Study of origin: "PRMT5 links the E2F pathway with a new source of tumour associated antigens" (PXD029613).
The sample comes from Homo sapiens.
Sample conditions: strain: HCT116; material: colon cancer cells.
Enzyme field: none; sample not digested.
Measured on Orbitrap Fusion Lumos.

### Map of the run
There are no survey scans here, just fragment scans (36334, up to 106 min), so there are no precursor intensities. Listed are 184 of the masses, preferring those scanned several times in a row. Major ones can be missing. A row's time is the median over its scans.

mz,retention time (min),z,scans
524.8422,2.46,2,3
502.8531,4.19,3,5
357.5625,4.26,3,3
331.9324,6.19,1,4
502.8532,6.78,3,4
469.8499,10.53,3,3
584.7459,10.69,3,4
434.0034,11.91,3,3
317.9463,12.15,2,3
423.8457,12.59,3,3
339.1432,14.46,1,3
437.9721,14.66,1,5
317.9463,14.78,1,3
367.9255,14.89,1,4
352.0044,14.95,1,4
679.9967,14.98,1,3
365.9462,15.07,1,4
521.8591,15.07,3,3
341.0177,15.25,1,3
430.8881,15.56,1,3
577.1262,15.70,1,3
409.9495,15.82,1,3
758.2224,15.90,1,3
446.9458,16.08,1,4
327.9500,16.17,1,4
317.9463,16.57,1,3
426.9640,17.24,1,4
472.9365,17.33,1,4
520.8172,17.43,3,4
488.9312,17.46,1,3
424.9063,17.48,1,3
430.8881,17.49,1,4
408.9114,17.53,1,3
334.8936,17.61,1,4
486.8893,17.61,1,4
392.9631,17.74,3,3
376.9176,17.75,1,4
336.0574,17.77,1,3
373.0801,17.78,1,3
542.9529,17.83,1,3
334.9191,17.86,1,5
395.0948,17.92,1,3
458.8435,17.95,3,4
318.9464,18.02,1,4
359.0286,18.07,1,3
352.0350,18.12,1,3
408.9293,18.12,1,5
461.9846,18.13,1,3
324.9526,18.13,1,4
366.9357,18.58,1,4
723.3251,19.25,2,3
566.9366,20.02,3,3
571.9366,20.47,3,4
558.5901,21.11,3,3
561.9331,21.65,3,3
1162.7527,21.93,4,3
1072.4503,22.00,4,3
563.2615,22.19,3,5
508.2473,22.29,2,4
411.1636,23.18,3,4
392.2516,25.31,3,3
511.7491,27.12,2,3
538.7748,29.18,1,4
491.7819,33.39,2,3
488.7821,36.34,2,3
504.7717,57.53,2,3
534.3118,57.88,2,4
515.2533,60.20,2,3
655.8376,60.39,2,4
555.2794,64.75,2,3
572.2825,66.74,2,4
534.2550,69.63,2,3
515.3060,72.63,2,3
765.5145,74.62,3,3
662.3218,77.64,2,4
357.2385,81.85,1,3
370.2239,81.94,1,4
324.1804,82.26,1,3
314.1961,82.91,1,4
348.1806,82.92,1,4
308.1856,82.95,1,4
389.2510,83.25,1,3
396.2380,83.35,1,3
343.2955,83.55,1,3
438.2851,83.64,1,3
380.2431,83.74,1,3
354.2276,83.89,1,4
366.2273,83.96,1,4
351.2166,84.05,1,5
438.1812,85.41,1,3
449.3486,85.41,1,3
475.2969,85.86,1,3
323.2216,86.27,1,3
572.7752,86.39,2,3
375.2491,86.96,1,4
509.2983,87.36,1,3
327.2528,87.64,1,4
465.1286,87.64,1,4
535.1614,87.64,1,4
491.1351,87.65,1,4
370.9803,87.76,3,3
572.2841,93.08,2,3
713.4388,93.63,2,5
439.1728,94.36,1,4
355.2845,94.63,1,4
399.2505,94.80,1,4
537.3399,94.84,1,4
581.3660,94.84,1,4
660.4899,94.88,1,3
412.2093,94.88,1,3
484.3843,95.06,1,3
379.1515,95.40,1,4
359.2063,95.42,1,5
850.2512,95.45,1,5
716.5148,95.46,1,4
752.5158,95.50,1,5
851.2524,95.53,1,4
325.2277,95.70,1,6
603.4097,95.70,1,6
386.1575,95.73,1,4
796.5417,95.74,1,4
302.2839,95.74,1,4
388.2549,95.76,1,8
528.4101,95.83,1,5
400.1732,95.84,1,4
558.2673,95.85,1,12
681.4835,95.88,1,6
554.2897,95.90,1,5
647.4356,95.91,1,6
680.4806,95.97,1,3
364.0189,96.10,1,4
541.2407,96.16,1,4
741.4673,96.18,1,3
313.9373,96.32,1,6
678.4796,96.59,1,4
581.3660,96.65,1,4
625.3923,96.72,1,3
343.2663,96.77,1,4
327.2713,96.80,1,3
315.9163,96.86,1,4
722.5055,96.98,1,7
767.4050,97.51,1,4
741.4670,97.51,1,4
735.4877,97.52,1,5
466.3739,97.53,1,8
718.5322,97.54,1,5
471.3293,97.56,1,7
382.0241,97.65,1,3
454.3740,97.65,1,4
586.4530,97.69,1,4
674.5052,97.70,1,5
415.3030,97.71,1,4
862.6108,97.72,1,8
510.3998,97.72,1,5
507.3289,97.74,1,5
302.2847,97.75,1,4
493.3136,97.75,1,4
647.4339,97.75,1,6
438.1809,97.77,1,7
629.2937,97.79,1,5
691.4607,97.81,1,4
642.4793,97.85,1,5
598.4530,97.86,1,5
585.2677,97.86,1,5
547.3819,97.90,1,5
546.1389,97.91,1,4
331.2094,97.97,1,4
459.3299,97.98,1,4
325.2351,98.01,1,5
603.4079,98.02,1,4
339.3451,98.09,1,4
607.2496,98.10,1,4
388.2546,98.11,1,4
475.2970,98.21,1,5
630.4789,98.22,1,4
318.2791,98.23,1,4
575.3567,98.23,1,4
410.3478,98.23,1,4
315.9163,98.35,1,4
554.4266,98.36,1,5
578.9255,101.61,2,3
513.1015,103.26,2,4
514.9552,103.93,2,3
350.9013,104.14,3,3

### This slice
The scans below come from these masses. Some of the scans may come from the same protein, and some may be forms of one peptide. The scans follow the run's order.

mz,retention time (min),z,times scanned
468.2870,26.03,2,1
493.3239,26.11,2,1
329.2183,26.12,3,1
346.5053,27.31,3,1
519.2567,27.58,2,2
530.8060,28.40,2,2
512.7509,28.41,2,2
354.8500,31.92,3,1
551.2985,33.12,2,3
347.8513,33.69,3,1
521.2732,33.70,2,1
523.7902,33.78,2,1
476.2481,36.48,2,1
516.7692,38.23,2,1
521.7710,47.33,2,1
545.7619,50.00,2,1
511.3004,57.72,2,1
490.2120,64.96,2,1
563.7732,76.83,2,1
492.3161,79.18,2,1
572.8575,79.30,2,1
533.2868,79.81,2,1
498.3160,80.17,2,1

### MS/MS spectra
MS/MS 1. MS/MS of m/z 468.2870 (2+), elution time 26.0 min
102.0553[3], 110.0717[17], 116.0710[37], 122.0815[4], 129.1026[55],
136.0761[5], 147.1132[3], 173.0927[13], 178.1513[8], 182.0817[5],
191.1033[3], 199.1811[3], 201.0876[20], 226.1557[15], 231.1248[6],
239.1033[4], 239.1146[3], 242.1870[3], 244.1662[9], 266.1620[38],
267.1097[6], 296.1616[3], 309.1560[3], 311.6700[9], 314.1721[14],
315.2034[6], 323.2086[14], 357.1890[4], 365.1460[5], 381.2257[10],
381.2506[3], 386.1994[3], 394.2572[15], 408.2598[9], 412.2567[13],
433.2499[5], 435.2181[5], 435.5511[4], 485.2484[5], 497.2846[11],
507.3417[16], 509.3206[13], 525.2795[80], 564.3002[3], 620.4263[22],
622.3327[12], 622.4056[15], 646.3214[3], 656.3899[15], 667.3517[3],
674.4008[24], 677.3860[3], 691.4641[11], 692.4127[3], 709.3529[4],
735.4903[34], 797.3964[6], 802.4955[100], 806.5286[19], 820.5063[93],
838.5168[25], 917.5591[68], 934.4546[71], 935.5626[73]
Fragment annotation: 116.0710: y1, 244.1662: y2, 381.2257: y3, 509.3206: y4, 622.4056: y5, 735.4903: y6, 806.5286: y7, 201.0876: b2, 314.1721: b3, 692.4127: b6, 820.5063: b7, 226.1557: y2-18, 296.1616: b3-18, 674.4008: b6-18, 802.4955: b7-18, 102.0553: a1, 173.0927: a2, 394.2572: internal KHK, 507.3417: internal IKHK, 110.0717: immonium H
Best match: EALIKHKP
Estimated probability: 0.99
Source protein: T-complex protein 1 subunit zeta (CCT6A, P40227)

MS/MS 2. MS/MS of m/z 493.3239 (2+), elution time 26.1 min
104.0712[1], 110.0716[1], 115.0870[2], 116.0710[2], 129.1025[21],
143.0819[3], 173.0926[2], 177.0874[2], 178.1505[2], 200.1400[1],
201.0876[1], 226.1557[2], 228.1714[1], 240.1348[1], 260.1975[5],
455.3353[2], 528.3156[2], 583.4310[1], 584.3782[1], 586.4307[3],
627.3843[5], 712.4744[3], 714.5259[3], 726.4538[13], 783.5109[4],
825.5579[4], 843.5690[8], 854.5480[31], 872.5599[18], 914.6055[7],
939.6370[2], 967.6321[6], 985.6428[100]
Fragment annotation: 260.1975: y2, 586.4307: y5, 714.5259: y6, 843.5690: y7, 914.6055: y8, 143.0819: b2, 528.3156: b5, 627.3843: b6, 726.4538: b7, 854.5480: b8, 825.5579: y7-18, 115.0870: a2, 985.6428: parent, 455.3353: internal KKVV
Best match: AAEKKVVKI
Estimated probability: 0.99
Source protein: SAP domain-containing ribonucleoprotein (SARNP, P82979)

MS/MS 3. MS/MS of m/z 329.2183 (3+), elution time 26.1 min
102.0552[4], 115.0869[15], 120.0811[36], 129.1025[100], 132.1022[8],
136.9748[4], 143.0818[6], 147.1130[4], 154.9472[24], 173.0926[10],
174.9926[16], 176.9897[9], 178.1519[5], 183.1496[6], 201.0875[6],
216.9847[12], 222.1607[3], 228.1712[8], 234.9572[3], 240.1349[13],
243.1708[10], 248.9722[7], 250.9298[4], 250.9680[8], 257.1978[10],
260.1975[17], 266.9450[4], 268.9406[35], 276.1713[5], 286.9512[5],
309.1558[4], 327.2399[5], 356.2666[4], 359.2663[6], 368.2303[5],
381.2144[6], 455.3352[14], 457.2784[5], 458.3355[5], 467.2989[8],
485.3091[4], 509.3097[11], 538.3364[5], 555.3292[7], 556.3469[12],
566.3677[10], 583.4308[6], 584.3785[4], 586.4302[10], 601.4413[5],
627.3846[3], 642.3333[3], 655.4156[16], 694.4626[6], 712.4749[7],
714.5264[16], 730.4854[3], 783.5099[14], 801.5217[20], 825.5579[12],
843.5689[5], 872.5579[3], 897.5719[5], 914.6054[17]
The same neutral mass as scan 2, in a different charge state and at about the same time. Recurring here: that scan's b2, b6, y2, y5, y6, y7 and y8.
Fragment annotation: 132.1022: y1, 260.1975: y2, 359.2663: y3, 458.3355: y4, 586.4302: y5, 714.5264: y6, 843.5689: y7, 914.6054: y8, 143.0818: b2, 627.3846: b6, 243.1708: y2-17, 825.5579: y7-18, 897.5719: y8-17, 115.0869: a2, 327.2399: internal KVV, 356.2666: internal KKV, 455.3352: internal KKVV, 457.2784: internal AEKK, 485.3091: internal EKKV, 102.0552: immonium E
Best match: AAEKKVVKI
Estimated probability: 0.99
Source protein: SAP domain-containing ribonucleoprotein (SARNP, P82979)

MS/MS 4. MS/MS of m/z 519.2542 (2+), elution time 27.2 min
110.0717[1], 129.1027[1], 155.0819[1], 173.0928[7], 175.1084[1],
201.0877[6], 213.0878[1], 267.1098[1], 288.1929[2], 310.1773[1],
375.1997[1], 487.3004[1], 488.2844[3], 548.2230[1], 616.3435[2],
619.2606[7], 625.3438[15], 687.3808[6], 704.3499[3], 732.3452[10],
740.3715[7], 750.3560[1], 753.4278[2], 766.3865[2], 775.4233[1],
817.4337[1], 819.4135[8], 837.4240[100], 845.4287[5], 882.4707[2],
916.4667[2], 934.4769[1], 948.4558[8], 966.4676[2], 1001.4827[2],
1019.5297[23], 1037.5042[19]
Fragment annotation: 375.1997: y3, 488.2844: y4, 625.3438: y5, 740.3715: y6, 837.4240: y7, 966.4676: y8, 201.0877: b2, 819.4135: b7, 948.4558: b8, 173.0928: a2, 1037.5042: parent, 213.0878: internal PD, 110.0717: immonium H
Best match: AEPDHLREA
Estimated probability: 0.99
Source protein: Dual specificity protein phosphatase 12 (DUSP12, Q9UNI6)

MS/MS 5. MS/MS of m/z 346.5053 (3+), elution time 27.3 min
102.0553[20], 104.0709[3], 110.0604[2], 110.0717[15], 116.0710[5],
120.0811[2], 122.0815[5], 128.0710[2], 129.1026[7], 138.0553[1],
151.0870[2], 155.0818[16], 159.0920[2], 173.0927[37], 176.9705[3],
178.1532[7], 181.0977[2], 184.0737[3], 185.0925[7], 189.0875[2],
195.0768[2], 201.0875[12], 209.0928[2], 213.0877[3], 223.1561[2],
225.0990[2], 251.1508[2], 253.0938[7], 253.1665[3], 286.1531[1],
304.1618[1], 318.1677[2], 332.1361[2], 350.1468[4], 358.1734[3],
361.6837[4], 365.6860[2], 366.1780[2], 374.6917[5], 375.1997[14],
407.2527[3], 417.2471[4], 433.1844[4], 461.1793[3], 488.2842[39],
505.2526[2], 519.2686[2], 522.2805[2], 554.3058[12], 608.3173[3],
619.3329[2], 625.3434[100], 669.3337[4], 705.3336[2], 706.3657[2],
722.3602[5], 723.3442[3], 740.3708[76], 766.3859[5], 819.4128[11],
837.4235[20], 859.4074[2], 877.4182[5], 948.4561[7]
Same neutral mass as scan 4, at another charge and at about the same time. The peaks in common include that scan's b2, b7, b8, y3, y4, y5, y6 and y7.
Fragment annotation: 375.1997: y3, 488.2842: y4, 625.3434: y5, 740.3708: y6, 837.4235: y7, 201.0875: b2, 819.4128: b7, 948.4561: b8, 358.1734: y3-17, 608.3173: y5-17, 722.3602: y6-18, 723.3442: y6-17, 361.6837: y6-18^2+, 173.0927: a2, 185.0925: internal PD-28, 213.0877: internal PD, 223.1561: internal HL-28, 225.0990: internal DH-28, 251.1508: internal HL, 253.0938: internal DH, 286.1531: internal RE, 350.1468: internal PDH, 366.1780: internal DHL, 407.2527: internal HLR, 522.2805: internal DHLR, 619.3329: internal PDHLR, 102.0553: immonium E, 110.0717: immonium H
Best match: AEPDHLREA
Estimated probability: 0.99
Source protein: Dual specificity protein phosphatase 12 (DUSP12, Q9UNI6)

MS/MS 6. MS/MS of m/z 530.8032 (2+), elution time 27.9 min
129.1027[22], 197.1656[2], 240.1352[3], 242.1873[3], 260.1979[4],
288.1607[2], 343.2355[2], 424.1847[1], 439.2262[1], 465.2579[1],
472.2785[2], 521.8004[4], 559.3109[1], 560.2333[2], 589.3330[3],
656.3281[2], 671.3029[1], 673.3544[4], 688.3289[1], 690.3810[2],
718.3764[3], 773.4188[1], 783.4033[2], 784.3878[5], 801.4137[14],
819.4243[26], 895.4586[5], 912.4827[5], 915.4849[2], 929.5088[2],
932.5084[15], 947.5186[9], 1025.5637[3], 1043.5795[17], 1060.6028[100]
Fragment annotation: 260.1979: y2, 589.3330: y5, 718.3764: y6, 819.4243: y7, 932.5084: y8, 242.1873: b2, 343.2355: b3, 472.2785: b4, 559.3109: b5, 673.3544: b6, 801.4137: b7, 929.5088: b8, 465.2579: b8^2+, 915.4849: y8-17, 656.3281: b6-17, 783.4033: b7-18, 784.3878: b7-17, 912.4827: b8-17, 773.4188: a7, 521.8004: parent-18^2+, 1060.6028: parent
Best match: KLTESNQKL
Estimated probability: 0.99
Source protein: Serine/threonine-protein kinase N1 (PKN1, Q16512)

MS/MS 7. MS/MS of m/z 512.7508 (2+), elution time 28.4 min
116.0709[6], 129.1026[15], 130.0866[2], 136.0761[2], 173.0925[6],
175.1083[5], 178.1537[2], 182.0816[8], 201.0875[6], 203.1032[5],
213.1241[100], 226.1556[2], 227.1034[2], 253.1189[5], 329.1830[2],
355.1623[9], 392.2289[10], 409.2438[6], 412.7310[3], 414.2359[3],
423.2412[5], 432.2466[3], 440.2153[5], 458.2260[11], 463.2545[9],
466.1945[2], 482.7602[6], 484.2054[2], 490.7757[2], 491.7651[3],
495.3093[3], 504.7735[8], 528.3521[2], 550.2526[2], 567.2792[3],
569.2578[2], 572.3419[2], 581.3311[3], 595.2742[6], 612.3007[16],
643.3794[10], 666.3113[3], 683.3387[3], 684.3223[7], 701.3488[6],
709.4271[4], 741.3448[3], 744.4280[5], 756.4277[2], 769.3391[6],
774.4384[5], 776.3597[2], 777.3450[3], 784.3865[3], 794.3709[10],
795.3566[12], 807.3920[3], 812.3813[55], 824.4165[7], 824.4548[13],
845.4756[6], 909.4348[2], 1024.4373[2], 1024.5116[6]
Fragment annotation: 116.0709: y1, 213.1241: y2, 567.2792: y5, 824.4165: y7, 201.0875: b2, 329.1830: b3, 458.2260: b4, 684.3223: b6, 812.3813: b7, 909.4348: b8, 550.2526: y5-17, 807.3920: y7-17, 440.2153: b4-18, 666.3113: b6-18, 794.3709: b7-18, 795.3566: b7-17, 173.0925: a2, 784.3865: a7, 227.1034: internal EP, 355.1623: internal PEQ, 484.2054: internal EPEQ
Best match: AEKEPEQPP
Estimated probability: 0.99
Source protein: Lysophosphatidylcholine acyltransferase 1 (LPCAT1, Q8NF37)

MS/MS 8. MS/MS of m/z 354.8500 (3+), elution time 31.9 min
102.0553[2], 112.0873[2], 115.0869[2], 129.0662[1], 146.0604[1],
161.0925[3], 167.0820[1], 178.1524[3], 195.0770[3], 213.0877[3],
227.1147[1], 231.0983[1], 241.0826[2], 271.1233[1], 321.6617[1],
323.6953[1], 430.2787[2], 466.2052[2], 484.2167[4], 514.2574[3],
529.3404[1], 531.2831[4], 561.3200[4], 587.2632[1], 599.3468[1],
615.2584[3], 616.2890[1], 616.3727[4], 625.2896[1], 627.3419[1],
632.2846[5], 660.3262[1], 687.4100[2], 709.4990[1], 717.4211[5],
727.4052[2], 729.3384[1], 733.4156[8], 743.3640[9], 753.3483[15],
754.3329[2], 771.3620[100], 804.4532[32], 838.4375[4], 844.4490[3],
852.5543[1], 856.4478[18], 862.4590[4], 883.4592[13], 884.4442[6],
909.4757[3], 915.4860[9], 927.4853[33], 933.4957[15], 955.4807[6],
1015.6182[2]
Fragment annotation: 161.0925: y2, 430.2787: y4, 561.3200: y5, 717.4211: y6, 804.4532: y7, 933.4957: y8, 915.4860: y8-18, 241.0826: b2-18, 484.2167: b4-18, 615.2584: b5-18, 771.3620: b6-18, 884.4442: b7-18, 955.4807: b8-18, 102.0553: a1, 231.0983: a2, 531.2831: internal SRMR, 112.0873: immonium R-17
Best match: EESRMRIAA
Estimated probability: 0.99
Source protein: CCR4-NOT transcription complex subunit 1 (CNOT1, A5YKK6)

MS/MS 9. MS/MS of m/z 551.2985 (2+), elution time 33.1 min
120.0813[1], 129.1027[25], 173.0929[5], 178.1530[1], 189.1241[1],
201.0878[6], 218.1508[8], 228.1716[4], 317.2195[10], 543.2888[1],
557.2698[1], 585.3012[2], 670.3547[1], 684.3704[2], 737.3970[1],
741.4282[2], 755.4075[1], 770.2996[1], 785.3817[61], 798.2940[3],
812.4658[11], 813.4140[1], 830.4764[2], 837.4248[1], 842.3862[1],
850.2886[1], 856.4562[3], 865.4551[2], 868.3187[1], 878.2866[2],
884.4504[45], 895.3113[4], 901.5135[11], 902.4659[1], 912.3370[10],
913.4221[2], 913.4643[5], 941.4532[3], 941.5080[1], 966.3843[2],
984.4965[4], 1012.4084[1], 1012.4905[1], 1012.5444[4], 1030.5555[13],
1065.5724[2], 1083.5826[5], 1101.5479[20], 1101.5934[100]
Fragment annotation: 218.1508: y2, 317.2195: y3, 830.4764: y7, 901.5135: y8, 1030.5555: y9, 201.0878: b2, 557.2698: b5, 670.3547: b6, 785.3817: b7, 884.4504: b8, 1012.5444: b9, 812.4658: y7-18, 173.0929: a2, 856.4562: a8, 1101.5934: parent, 228.1716: internal VK
Best match: AEAERLDVKA
Estimated probability: 0.99
Source protein: Eukaryotic translation initiation factor 5 (EIF5, P55010)

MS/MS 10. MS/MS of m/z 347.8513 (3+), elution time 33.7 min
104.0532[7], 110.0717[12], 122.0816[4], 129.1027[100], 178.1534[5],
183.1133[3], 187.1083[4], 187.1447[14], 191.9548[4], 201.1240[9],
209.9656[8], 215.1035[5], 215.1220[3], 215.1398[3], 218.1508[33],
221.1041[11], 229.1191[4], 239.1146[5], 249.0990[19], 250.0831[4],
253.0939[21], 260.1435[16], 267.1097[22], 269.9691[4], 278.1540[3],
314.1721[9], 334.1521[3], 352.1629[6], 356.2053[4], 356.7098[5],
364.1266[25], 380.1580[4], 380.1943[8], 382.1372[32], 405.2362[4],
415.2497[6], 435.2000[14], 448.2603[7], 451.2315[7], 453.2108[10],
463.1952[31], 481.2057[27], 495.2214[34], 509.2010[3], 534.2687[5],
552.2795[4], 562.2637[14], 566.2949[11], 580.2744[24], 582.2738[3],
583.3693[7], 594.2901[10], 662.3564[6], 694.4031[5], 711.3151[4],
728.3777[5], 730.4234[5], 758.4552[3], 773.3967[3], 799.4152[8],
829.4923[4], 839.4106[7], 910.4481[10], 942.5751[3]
Fragment annotation: 218.1508: y2, 448.2603: y4, 662.3564: y6, 799.4152: y7, 380.1943: b3, 495.2214: b4, 594.2901: b5, 201.1240: y2-17, 910.4481: y8-18, 215.1398: a2, 566.2949: a5, 314.1721: internal DVV, 352.1629: internal HDV, 364.1266: internal EHD-18, 382.1372: internal EHD, 451.2315: internal HDVV, 481.2057: internal EHDV, 104.0532: immonium M, 110.0717: immonium H
Best match: IEHDVVMKA
Estimated probability: 0.99
Source protein: Leydig cell tumor 10 kDa protein homolog (C19orf53, Q9UNZ5)

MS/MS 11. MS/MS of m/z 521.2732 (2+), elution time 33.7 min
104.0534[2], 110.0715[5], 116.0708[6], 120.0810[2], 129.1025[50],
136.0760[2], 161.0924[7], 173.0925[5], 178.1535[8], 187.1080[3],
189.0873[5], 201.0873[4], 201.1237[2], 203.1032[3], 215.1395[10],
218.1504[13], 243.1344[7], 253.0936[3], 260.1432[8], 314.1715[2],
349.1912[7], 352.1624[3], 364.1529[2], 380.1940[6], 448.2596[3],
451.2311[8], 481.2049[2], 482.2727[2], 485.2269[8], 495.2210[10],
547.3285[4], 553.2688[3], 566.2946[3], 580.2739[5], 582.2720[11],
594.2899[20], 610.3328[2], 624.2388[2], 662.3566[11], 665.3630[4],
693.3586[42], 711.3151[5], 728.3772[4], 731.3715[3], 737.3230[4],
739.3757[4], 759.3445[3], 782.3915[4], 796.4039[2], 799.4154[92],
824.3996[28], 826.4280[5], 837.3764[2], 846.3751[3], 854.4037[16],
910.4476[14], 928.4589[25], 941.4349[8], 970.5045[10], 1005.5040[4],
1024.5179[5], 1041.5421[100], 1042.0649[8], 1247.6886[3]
Same neutral mass as scan 10, in a different charge state and at about the same time. Shared peaks include scan 10's b3, b4, b5, y2, y4, y6 and y7.
Fragment annotation: 218.1504: y2, 349.1912: y3, 448.2596: y4, 547.3285: y5, 662.3566: y6, 799.4154: y7, 928.4589: y8, 243.1344: b2, 380.1940: b3, 495.2210: b4, 594.2899: b5, 693.3586: b6, 824.3996: b7, 201.1237: y2-17, 782.3915: y7-17, 910.4476: y8-18, 215.1395: a2, 566.2946: a5, 665.3630: a6, 796.4039: a7, 1041.5421: parent, 253.0936: internal HD, 260.1432: internal MK, 314.1715: internal DVV, 352.1624: internal HDV, 451.2311: internal HDVV, 481.2049: internal EHDV, 104.0534: immonium M, 110.0715: immonium H
Best match: IEHDVVMKA
Estimated probability: 0.99
Source protein: Leydig cell tumor 10 kDa protein homolog (C19orf53, Q9UNZ5)

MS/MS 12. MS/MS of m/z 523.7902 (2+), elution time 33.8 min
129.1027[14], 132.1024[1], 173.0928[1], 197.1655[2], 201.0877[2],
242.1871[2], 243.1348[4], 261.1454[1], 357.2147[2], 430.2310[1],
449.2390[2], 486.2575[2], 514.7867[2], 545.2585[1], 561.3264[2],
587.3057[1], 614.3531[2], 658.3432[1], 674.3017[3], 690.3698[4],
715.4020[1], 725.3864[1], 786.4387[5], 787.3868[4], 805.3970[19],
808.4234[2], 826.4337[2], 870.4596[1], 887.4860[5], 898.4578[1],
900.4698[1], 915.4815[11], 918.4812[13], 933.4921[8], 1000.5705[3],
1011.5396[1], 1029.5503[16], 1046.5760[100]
Fragment annotation: 132.1024: y1, 261.1454: y2, 561.3264: y5, 690.3698: y6, 805.3970: y7, 918.4812: y8, 242.1871: b2, 357.2147: b3, 486.2575: b4, 614.3531: b5, 715.4020: b6, 786.4387: b7, 915.4815: b8, 243.1348: y2-18, 787.3868: y7-18, 900.4698: y8-18, 898.4578: b8-17, 449.2390: b8-18^2+, 887.4860: a8, 514.7867: parent-18^2+, 1046.5760: parent, 430.2310: internal EKTA
Best match: KIDEKTAEL
Estimated probability: 0.99
Source protein: Kinetochore protein Nuf2 (NUF2, Q9BZD4)

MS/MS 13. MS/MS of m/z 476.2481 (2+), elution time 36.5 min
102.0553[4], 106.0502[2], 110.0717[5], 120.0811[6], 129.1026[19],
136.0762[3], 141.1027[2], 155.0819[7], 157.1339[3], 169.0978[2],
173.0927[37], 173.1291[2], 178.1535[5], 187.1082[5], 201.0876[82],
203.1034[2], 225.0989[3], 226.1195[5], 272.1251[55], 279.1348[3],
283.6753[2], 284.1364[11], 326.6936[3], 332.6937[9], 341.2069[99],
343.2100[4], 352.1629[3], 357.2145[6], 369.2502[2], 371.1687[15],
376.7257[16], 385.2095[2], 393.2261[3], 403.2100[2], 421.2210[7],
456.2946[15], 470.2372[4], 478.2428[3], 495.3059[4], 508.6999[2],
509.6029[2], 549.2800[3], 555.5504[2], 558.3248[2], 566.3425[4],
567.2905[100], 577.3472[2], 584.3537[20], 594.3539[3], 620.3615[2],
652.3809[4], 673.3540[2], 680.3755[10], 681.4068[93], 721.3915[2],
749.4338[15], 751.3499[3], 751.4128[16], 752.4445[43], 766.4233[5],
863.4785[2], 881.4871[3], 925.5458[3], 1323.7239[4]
Fragment annotation: 284.1364: y3, 371.1687: y4, 470.2372: y5, 567.2905: y6, 680.3755: y7, 751.4128: y8, 201.0876: b2, 272.1251: b3, 385.2095: b4, 549.2800: y6-18, 173.0927: a2, 357.2145: a4, 225.0989: internal SH, 421.2210: internal PVSH, 478.2428: internal PVSHG, 102.0553: immonium E, 110.0717: immonium H
Best match: AEALPVSHGA
Estimated probability: 0.99
Source protein: Exportin-T (XPOT, O43592)
Probably co-isolated: AEAPQLRPA, charge 2, m/z 476.76; its peaks: 187.1082: y2, 343.2100: y3, 456.2946: y4, 584.3537: y5, 681.4068: y6, 752.4445: y7, 766.4233: b7, 863.4785: b8, 881.4871: y8

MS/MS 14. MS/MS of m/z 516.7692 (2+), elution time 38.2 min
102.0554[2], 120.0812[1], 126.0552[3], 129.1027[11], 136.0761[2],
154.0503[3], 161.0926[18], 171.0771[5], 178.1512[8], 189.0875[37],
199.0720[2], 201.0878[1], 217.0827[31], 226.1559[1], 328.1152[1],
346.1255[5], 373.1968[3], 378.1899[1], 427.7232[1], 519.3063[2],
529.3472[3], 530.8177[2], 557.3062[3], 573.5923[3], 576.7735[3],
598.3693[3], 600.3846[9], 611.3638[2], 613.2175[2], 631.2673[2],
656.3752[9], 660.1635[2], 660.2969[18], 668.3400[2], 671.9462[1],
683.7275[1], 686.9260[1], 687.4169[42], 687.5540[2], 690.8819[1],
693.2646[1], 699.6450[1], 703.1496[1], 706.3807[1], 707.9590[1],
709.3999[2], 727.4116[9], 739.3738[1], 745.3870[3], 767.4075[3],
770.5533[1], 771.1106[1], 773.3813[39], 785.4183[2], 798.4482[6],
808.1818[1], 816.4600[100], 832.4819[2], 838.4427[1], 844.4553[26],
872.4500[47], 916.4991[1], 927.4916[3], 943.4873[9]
Fragment annotation: 161.0926: y2, 529.3472: y5, 600.3846: y6, 687.4169: y7, 816.4600: y8, 217.0827: b2, 346.1255: b3, 660.2969: b6, 773.3813: b7, 872.4500: b8, 943.4873: b9, 798.4482: y8-18, 927.4916: y9-18, 199.0720: b2-18, 328.1152: b3-18, 378.1899: b7-18^2+, 427.7232: b8-18^2+, 189.0875: a2, 745.3870: a7, 844.4553: a8, 102.0554: immonium E
Best match: SEESARLVAA
Estimated probability: 0.99
Source protein: HEAT repeat-containing protein 5B (HEATR5B, Q9P2D3)

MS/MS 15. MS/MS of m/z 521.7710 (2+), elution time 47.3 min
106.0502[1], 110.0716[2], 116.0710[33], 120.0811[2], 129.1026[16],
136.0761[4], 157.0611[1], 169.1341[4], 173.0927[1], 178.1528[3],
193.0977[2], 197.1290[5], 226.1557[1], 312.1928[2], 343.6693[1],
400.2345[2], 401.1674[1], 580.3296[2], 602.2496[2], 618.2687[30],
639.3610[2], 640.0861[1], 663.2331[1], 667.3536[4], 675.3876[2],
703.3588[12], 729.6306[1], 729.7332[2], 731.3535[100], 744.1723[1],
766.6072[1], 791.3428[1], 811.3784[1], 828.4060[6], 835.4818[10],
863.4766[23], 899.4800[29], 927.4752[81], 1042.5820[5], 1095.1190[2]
Fragment annotation: 116.0710: y1, 312.1928: y3, 618.2687: b5, 731.3535: b6, 828.4060: b7, 927.4752: b8, 197.1290: y2-18, 667.3536: b6-64, 811.3784: b7-17, 863.4766: b8-64, 703.3588: a6, 899.4800: a8
Best match: REM(ox)ANLPVP
Estimated probability: 0.95
Source protein: Mitochondrial inner membrane protein OXA1L (OXA1L, Q15070)

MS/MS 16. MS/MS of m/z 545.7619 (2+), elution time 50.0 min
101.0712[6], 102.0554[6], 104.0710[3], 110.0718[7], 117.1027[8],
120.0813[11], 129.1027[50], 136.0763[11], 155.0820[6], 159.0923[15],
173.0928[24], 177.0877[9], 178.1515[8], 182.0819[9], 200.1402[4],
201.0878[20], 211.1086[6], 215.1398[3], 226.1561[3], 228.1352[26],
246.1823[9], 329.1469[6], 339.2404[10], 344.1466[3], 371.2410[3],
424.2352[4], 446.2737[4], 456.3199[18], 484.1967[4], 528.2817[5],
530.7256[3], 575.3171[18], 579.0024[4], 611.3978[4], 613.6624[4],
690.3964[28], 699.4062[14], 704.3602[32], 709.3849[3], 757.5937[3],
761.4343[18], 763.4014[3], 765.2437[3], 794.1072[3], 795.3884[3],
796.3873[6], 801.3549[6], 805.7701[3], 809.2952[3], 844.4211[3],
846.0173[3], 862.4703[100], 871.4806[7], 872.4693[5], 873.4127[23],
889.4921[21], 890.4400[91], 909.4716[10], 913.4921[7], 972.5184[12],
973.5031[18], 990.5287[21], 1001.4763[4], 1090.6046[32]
Fragment annotation: 177.0877: y2, 446.2737: y4, 575.3171: y5, 704.3602: y6, 890.4400: y7, 201.0878: b2, 801.3549: b6, 1001.4763: b8, 873.4127: y7-17, 173.0928: a2, 528.2817: internal EERI, 102.0554: immonium E, 159.0923: immonium W
Best match: AEWEERISA
Estimated probability: 0.99
Source protein: Non-lysosomal glucosylceramidase (GBA2, Q9HCG7)

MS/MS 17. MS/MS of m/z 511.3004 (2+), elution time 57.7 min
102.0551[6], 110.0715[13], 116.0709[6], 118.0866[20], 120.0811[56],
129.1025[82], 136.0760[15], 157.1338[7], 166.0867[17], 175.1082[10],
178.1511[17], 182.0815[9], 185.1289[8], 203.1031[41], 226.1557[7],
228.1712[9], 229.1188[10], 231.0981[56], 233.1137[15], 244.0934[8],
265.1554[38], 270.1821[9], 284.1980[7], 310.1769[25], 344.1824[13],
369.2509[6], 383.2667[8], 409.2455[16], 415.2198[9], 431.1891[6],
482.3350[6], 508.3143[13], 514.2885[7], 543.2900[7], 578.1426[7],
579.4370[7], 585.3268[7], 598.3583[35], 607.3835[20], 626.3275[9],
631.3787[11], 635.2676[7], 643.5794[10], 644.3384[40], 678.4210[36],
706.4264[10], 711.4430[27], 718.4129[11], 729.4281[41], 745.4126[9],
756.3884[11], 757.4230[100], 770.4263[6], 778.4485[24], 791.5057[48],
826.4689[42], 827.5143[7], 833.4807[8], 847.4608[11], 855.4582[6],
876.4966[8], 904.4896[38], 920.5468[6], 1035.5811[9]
Fragment annotation: 182.0815: y1, 310.1769: y2, 409.2455: y3, 508.3143: y4, 607.3835: y5, 678.4210: y6, 791.5057: y7, 920.5468: y8, 231.0981: b2, 344.1824: b3, 415.2198: b4, 514.2885: b5, 203.1031: a2, 270.1821: internal AVV, 284.1980: internal IAV, 369.2509: internal AVVV, 383.2667: internal IAVV, 102.0551: immonium E, 136.0760: immonium Y
Best match: TEIAVVVKY
Estimated probability: 0.99
Source protein: Piezo-type mechanosensitive ion channel component 1 (PIEZO1, Q92508)

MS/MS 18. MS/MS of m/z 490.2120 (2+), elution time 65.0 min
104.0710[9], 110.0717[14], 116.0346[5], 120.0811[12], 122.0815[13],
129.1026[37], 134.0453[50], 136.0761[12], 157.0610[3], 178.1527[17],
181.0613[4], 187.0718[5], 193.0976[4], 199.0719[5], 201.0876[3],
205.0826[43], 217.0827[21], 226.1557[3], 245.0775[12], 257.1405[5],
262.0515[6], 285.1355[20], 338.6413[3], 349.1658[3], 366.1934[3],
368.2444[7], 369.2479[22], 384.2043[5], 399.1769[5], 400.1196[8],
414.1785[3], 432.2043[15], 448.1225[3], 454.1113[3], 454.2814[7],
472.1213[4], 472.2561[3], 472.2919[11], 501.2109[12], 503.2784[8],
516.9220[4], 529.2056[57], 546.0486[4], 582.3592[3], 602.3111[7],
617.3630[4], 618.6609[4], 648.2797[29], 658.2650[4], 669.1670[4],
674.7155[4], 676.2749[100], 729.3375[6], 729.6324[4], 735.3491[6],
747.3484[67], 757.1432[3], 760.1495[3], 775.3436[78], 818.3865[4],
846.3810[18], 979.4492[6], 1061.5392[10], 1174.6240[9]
Fragment annotation: 134.0453: y1, 205.0826: y2, 735.3491: y6, 245.0775: b2, 529.2056: b4, 676.2749: b5, 338.6413: b5^2+, 775.3436: b6, 846.3810: b7, 116.0346: y1-18, 187.0718: y2-18, 658.2650: b5-18, 217.0827: a2, 501.2109: a4, 648.2797: a5, 747.3484: a6, 818.3865: a7, 257.1405: internal FH-28, 285.1355: internal FH, 384.2043: internal HFV, 414.1785: internal EFH, 432.2043: internal FHF, 110.0717: immonium H, 120.0811: immonium F
Best match: DEFHFVAD
Estimated probability: 0.98
Source protein: E3 ubiquitin-protein ligase TRIP12 (TRIP12, Q14669)

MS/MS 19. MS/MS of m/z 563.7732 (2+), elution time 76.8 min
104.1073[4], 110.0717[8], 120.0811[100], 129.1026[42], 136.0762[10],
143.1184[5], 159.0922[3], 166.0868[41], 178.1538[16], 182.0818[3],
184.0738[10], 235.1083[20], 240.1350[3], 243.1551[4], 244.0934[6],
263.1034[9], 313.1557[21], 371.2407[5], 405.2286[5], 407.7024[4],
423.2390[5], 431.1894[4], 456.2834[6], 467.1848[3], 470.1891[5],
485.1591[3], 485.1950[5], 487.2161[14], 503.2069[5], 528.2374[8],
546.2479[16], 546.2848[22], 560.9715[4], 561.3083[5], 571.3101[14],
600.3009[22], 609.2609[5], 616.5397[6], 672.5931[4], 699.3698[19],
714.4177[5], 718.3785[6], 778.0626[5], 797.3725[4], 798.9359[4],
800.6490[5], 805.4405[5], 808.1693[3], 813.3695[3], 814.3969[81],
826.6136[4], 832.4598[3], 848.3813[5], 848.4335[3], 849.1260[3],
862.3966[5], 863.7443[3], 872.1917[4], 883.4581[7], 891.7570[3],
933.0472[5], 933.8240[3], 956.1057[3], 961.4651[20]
Fragment annotation: 166.0868: y1, 313.1557: y2, 883.4581: y7, 244.0934: b2, 487.2161: b4, 600.3009: b5, 699.3698: b6, 814.3969: b7, 407.7024: b7^2+, 961.4651: b8, 470.1891: b4-17, 235.1083: b4-18^2+, 797.3725: b7-17, 263.1034: internal DF, 456.2834: internal KDIV, 120.0811: immonium F
Best match: NEKDIVDFF
Estimated probability: 0.99
Source protein: G-rich sequence factor 1 (GRSF1, Q12849)

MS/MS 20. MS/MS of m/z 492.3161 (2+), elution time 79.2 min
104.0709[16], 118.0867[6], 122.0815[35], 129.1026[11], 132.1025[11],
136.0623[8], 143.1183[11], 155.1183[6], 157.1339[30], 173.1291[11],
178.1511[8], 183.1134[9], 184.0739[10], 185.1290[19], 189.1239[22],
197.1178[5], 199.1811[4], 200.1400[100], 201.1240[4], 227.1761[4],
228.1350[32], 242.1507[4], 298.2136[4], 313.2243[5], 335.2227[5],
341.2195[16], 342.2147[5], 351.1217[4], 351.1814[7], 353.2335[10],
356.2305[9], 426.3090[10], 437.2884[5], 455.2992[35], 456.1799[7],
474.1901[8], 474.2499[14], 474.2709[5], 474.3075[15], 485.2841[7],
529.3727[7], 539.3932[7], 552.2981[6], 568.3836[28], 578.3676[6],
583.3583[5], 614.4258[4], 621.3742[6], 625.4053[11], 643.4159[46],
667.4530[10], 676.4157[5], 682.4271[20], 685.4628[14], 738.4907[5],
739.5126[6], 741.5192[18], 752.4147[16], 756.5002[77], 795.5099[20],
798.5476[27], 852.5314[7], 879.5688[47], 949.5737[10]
Fragment annotation: 132.1025: y1, 189.1239: y2, 529.3727: y5, 643.4159: y6, 756.5002: y7, 228.1350: b2, 341.2195: b3, 583.3583: b5, 682.4271: b6, 795.5099: b7, 852.5314: b8, 200.1400: a2, 313.2243: a3, 342.2147: internal NKV, 356.2305: internal LNK, 455.2992: internal LNKV
Best match: NLLNKVLGI
Estimated probability: 0.99
Source protein: CCR4-NOT transcription complex subunit 1 (CNOT1, A5YKK6)

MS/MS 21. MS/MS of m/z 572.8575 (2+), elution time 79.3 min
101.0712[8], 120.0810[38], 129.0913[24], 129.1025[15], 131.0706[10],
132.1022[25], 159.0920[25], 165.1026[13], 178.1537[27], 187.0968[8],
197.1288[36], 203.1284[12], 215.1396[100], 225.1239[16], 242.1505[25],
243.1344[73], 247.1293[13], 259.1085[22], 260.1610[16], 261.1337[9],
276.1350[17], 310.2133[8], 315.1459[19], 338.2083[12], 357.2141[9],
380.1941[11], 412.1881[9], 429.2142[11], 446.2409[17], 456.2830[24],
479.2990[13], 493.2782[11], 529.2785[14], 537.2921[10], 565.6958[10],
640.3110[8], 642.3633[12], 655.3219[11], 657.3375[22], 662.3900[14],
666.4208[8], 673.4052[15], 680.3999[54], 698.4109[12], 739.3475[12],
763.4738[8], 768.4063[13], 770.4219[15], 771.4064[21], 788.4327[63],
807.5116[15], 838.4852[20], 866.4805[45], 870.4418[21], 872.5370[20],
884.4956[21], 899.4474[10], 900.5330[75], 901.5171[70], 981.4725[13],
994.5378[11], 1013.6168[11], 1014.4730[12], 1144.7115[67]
Fragment annotation: 132.1022: y1, 479.2990: y4, 807.5116: y7, 225.1239: b2, 338.2083: b3, 666.4208: b6, 763.4738: b7, 900.5330: b8, 1013.6168: b9, 197.1288: a2, 310.2133: a3, 872.5370: a8, 1144.7115: parent, 101.0712: immonium Q
Best match: (pyro)-QLISKIPHIL
Estimated probability: 0.99
Source protein: Eukaryotic translation initiation factor 5 (EIF5, P55010)
Probably co-isolated: FQLEHIMDL, charge 2, m/z 573.29; its peaks: 247.1293: y2, 276.1350: b2, 655.3219: b5, 768.4063: b6, 870.4418: y7, 899.4474: b7, 1014.4730: b8

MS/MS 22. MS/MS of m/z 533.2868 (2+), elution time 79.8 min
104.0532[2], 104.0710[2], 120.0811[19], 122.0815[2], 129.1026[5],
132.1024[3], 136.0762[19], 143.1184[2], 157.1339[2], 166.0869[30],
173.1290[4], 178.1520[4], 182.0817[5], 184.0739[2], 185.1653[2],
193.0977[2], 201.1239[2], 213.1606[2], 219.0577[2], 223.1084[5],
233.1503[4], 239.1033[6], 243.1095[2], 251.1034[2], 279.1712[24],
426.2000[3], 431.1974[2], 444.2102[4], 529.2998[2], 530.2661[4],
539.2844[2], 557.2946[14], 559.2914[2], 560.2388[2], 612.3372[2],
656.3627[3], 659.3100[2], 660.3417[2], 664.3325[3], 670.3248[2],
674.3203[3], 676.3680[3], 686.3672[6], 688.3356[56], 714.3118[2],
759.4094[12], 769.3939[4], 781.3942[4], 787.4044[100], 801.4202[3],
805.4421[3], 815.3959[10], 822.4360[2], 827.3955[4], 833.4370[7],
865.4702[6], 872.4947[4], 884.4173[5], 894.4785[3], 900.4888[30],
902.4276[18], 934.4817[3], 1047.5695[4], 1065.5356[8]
Fragment annotation: 166.0869: y1, 279.1712: y2, 444.2102: b4, 557.2946: b5, 688.3356: b6, 787.4044: b7, 900.4888: b8, 426.2000: b4-18, 539.2844: b5-18, 670.3248: b6-18, 769.3939: b7-18, 529.2998: a5, 660.3417: a6, 759.4094: a7, 872.4947: a8, 185.1653: internal VL-28, 213.1606: internal VL, 431.1974: internal ADIM, 104.0532: immonium M, 120.0811: immonium F
Best match: KEADIMVLF
Estimated probability: 0.99
Source protein: Matrix metalloproteinase-15 (MMP15, P51511)

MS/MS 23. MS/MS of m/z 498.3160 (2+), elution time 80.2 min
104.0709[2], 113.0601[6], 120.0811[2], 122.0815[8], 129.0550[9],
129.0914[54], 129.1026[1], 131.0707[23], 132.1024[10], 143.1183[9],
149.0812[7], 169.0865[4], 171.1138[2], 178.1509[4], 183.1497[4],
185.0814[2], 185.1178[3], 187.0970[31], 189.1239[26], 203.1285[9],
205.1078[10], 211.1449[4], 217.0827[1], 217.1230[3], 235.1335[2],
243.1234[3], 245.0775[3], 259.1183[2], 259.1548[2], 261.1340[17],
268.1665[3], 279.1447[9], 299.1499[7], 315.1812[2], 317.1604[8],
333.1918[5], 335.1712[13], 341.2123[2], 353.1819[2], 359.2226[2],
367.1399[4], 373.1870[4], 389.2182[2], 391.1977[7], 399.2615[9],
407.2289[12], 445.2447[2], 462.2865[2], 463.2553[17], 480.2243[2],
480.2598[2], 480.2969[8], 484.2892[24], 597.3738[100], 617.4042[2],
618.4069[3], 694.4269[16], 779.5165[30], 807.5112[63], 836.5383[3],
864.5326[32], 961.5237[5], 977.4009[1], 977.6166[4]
Fragment annotation: 132.1024: y1, 189.1239: y2, 399.2615: y4, 484.2892: b4, 597.3738: b5, 694.4269: b6, 807.5112: b7, 864.5326: b8, 171.1138: y2-18, 779.5165: a7, 836.5383: a8, 183.1497: internal LP-28, 211.1449: internal LP, 268.1665: internal PLG
Best match: RLVDLPLGL
Estimated probability: 0.99
Source protein: E3 ubiquitin-protein ligase TRIP12 (TRIP12, Q14669)

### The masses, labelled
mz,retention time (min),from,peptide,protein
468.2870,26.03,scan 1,EALIKHKP,CCT6A
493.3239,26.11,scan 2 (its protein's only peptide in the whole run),AAEKKVVKI,SARNP (rests on one peptide)
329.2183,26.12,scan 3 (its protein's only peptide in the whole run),AAEKKVVKI,SARNP (rests on one peptide)
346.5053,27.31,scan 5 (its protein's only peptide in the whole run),AEPDHLREA,DUSP12 (rests on one peptide)
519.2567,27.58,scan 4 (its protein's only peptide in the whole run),AEPDHLREA,DUSP12 (rests on one peptide)
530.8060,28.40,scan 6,KLTESNQKL,PKN1
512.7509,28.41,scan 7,AEKEPEQPP,LPCAT1
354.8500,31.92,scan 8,EESRMRIAA,CNOT1
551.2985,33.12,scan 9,AEAERLDVKA,EIF5
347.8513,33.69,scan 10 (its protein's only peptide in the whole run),IEHDVVMKA,C19orf53 (rests on one peptide)
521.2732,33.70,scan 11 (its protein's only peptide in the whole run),IEHDVVMKA,C19orf53 (rests on one peptide)
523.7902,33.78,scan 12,KIDEKTAEL,NUF2
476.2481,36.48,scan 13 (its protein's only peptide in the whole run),AEALPVSHGA,XPOT (rests on one peptide)
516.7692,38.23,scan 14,SEESARLVAA,HEATR5B
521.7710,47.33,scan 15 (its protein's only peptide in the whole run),REM(ox)ANLPVP,OXA1L (rests on one peptide)
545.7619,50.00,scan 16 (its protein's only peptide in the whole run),AEWEERISA,GBA2 (rests on one peptide)
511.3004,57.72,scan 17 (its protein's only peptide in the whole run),TEIAVVVKY,PIEZO1 (rests on one peptide)
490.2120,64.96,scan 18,DEFHFVAD,TRIP12
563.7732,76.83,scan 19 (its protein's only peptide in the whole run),NEKDIVDFF,GRSF1 (rests on one peptide)
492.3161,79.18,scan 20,NLLNKVLGI,CNOT1
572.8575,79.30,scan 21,(pyro)-QLISKIPHIL,EIF5
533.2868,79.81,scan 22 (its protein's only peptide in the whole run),KEADIMVLF,MMP15 (rests on one peptide)
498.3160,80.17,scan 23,RLVDLPLGL,TRIP12

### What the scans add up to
- Scans 8 and 20: 2 peptides of CCR4-NOT transcription complex subunit 1 (CNOT1, A5YKK6). These scans cover residues 1433-1441 and 1961-1969 of its 2376 residues.
- Scans 9 and 21: 2 peptides of Eukaryotic translation initiation factor 5 (EIF5, P55010). These scans cover residues 265-274 and 328-337 of its 431 residues.
- Scans 18 and 23: 2 peptides of E3 ubiquitin-protein ligase TRIP12 (TRIP12, Q14669). These scans cover residues 595-602 and 1712-1720 of its 1992 residues.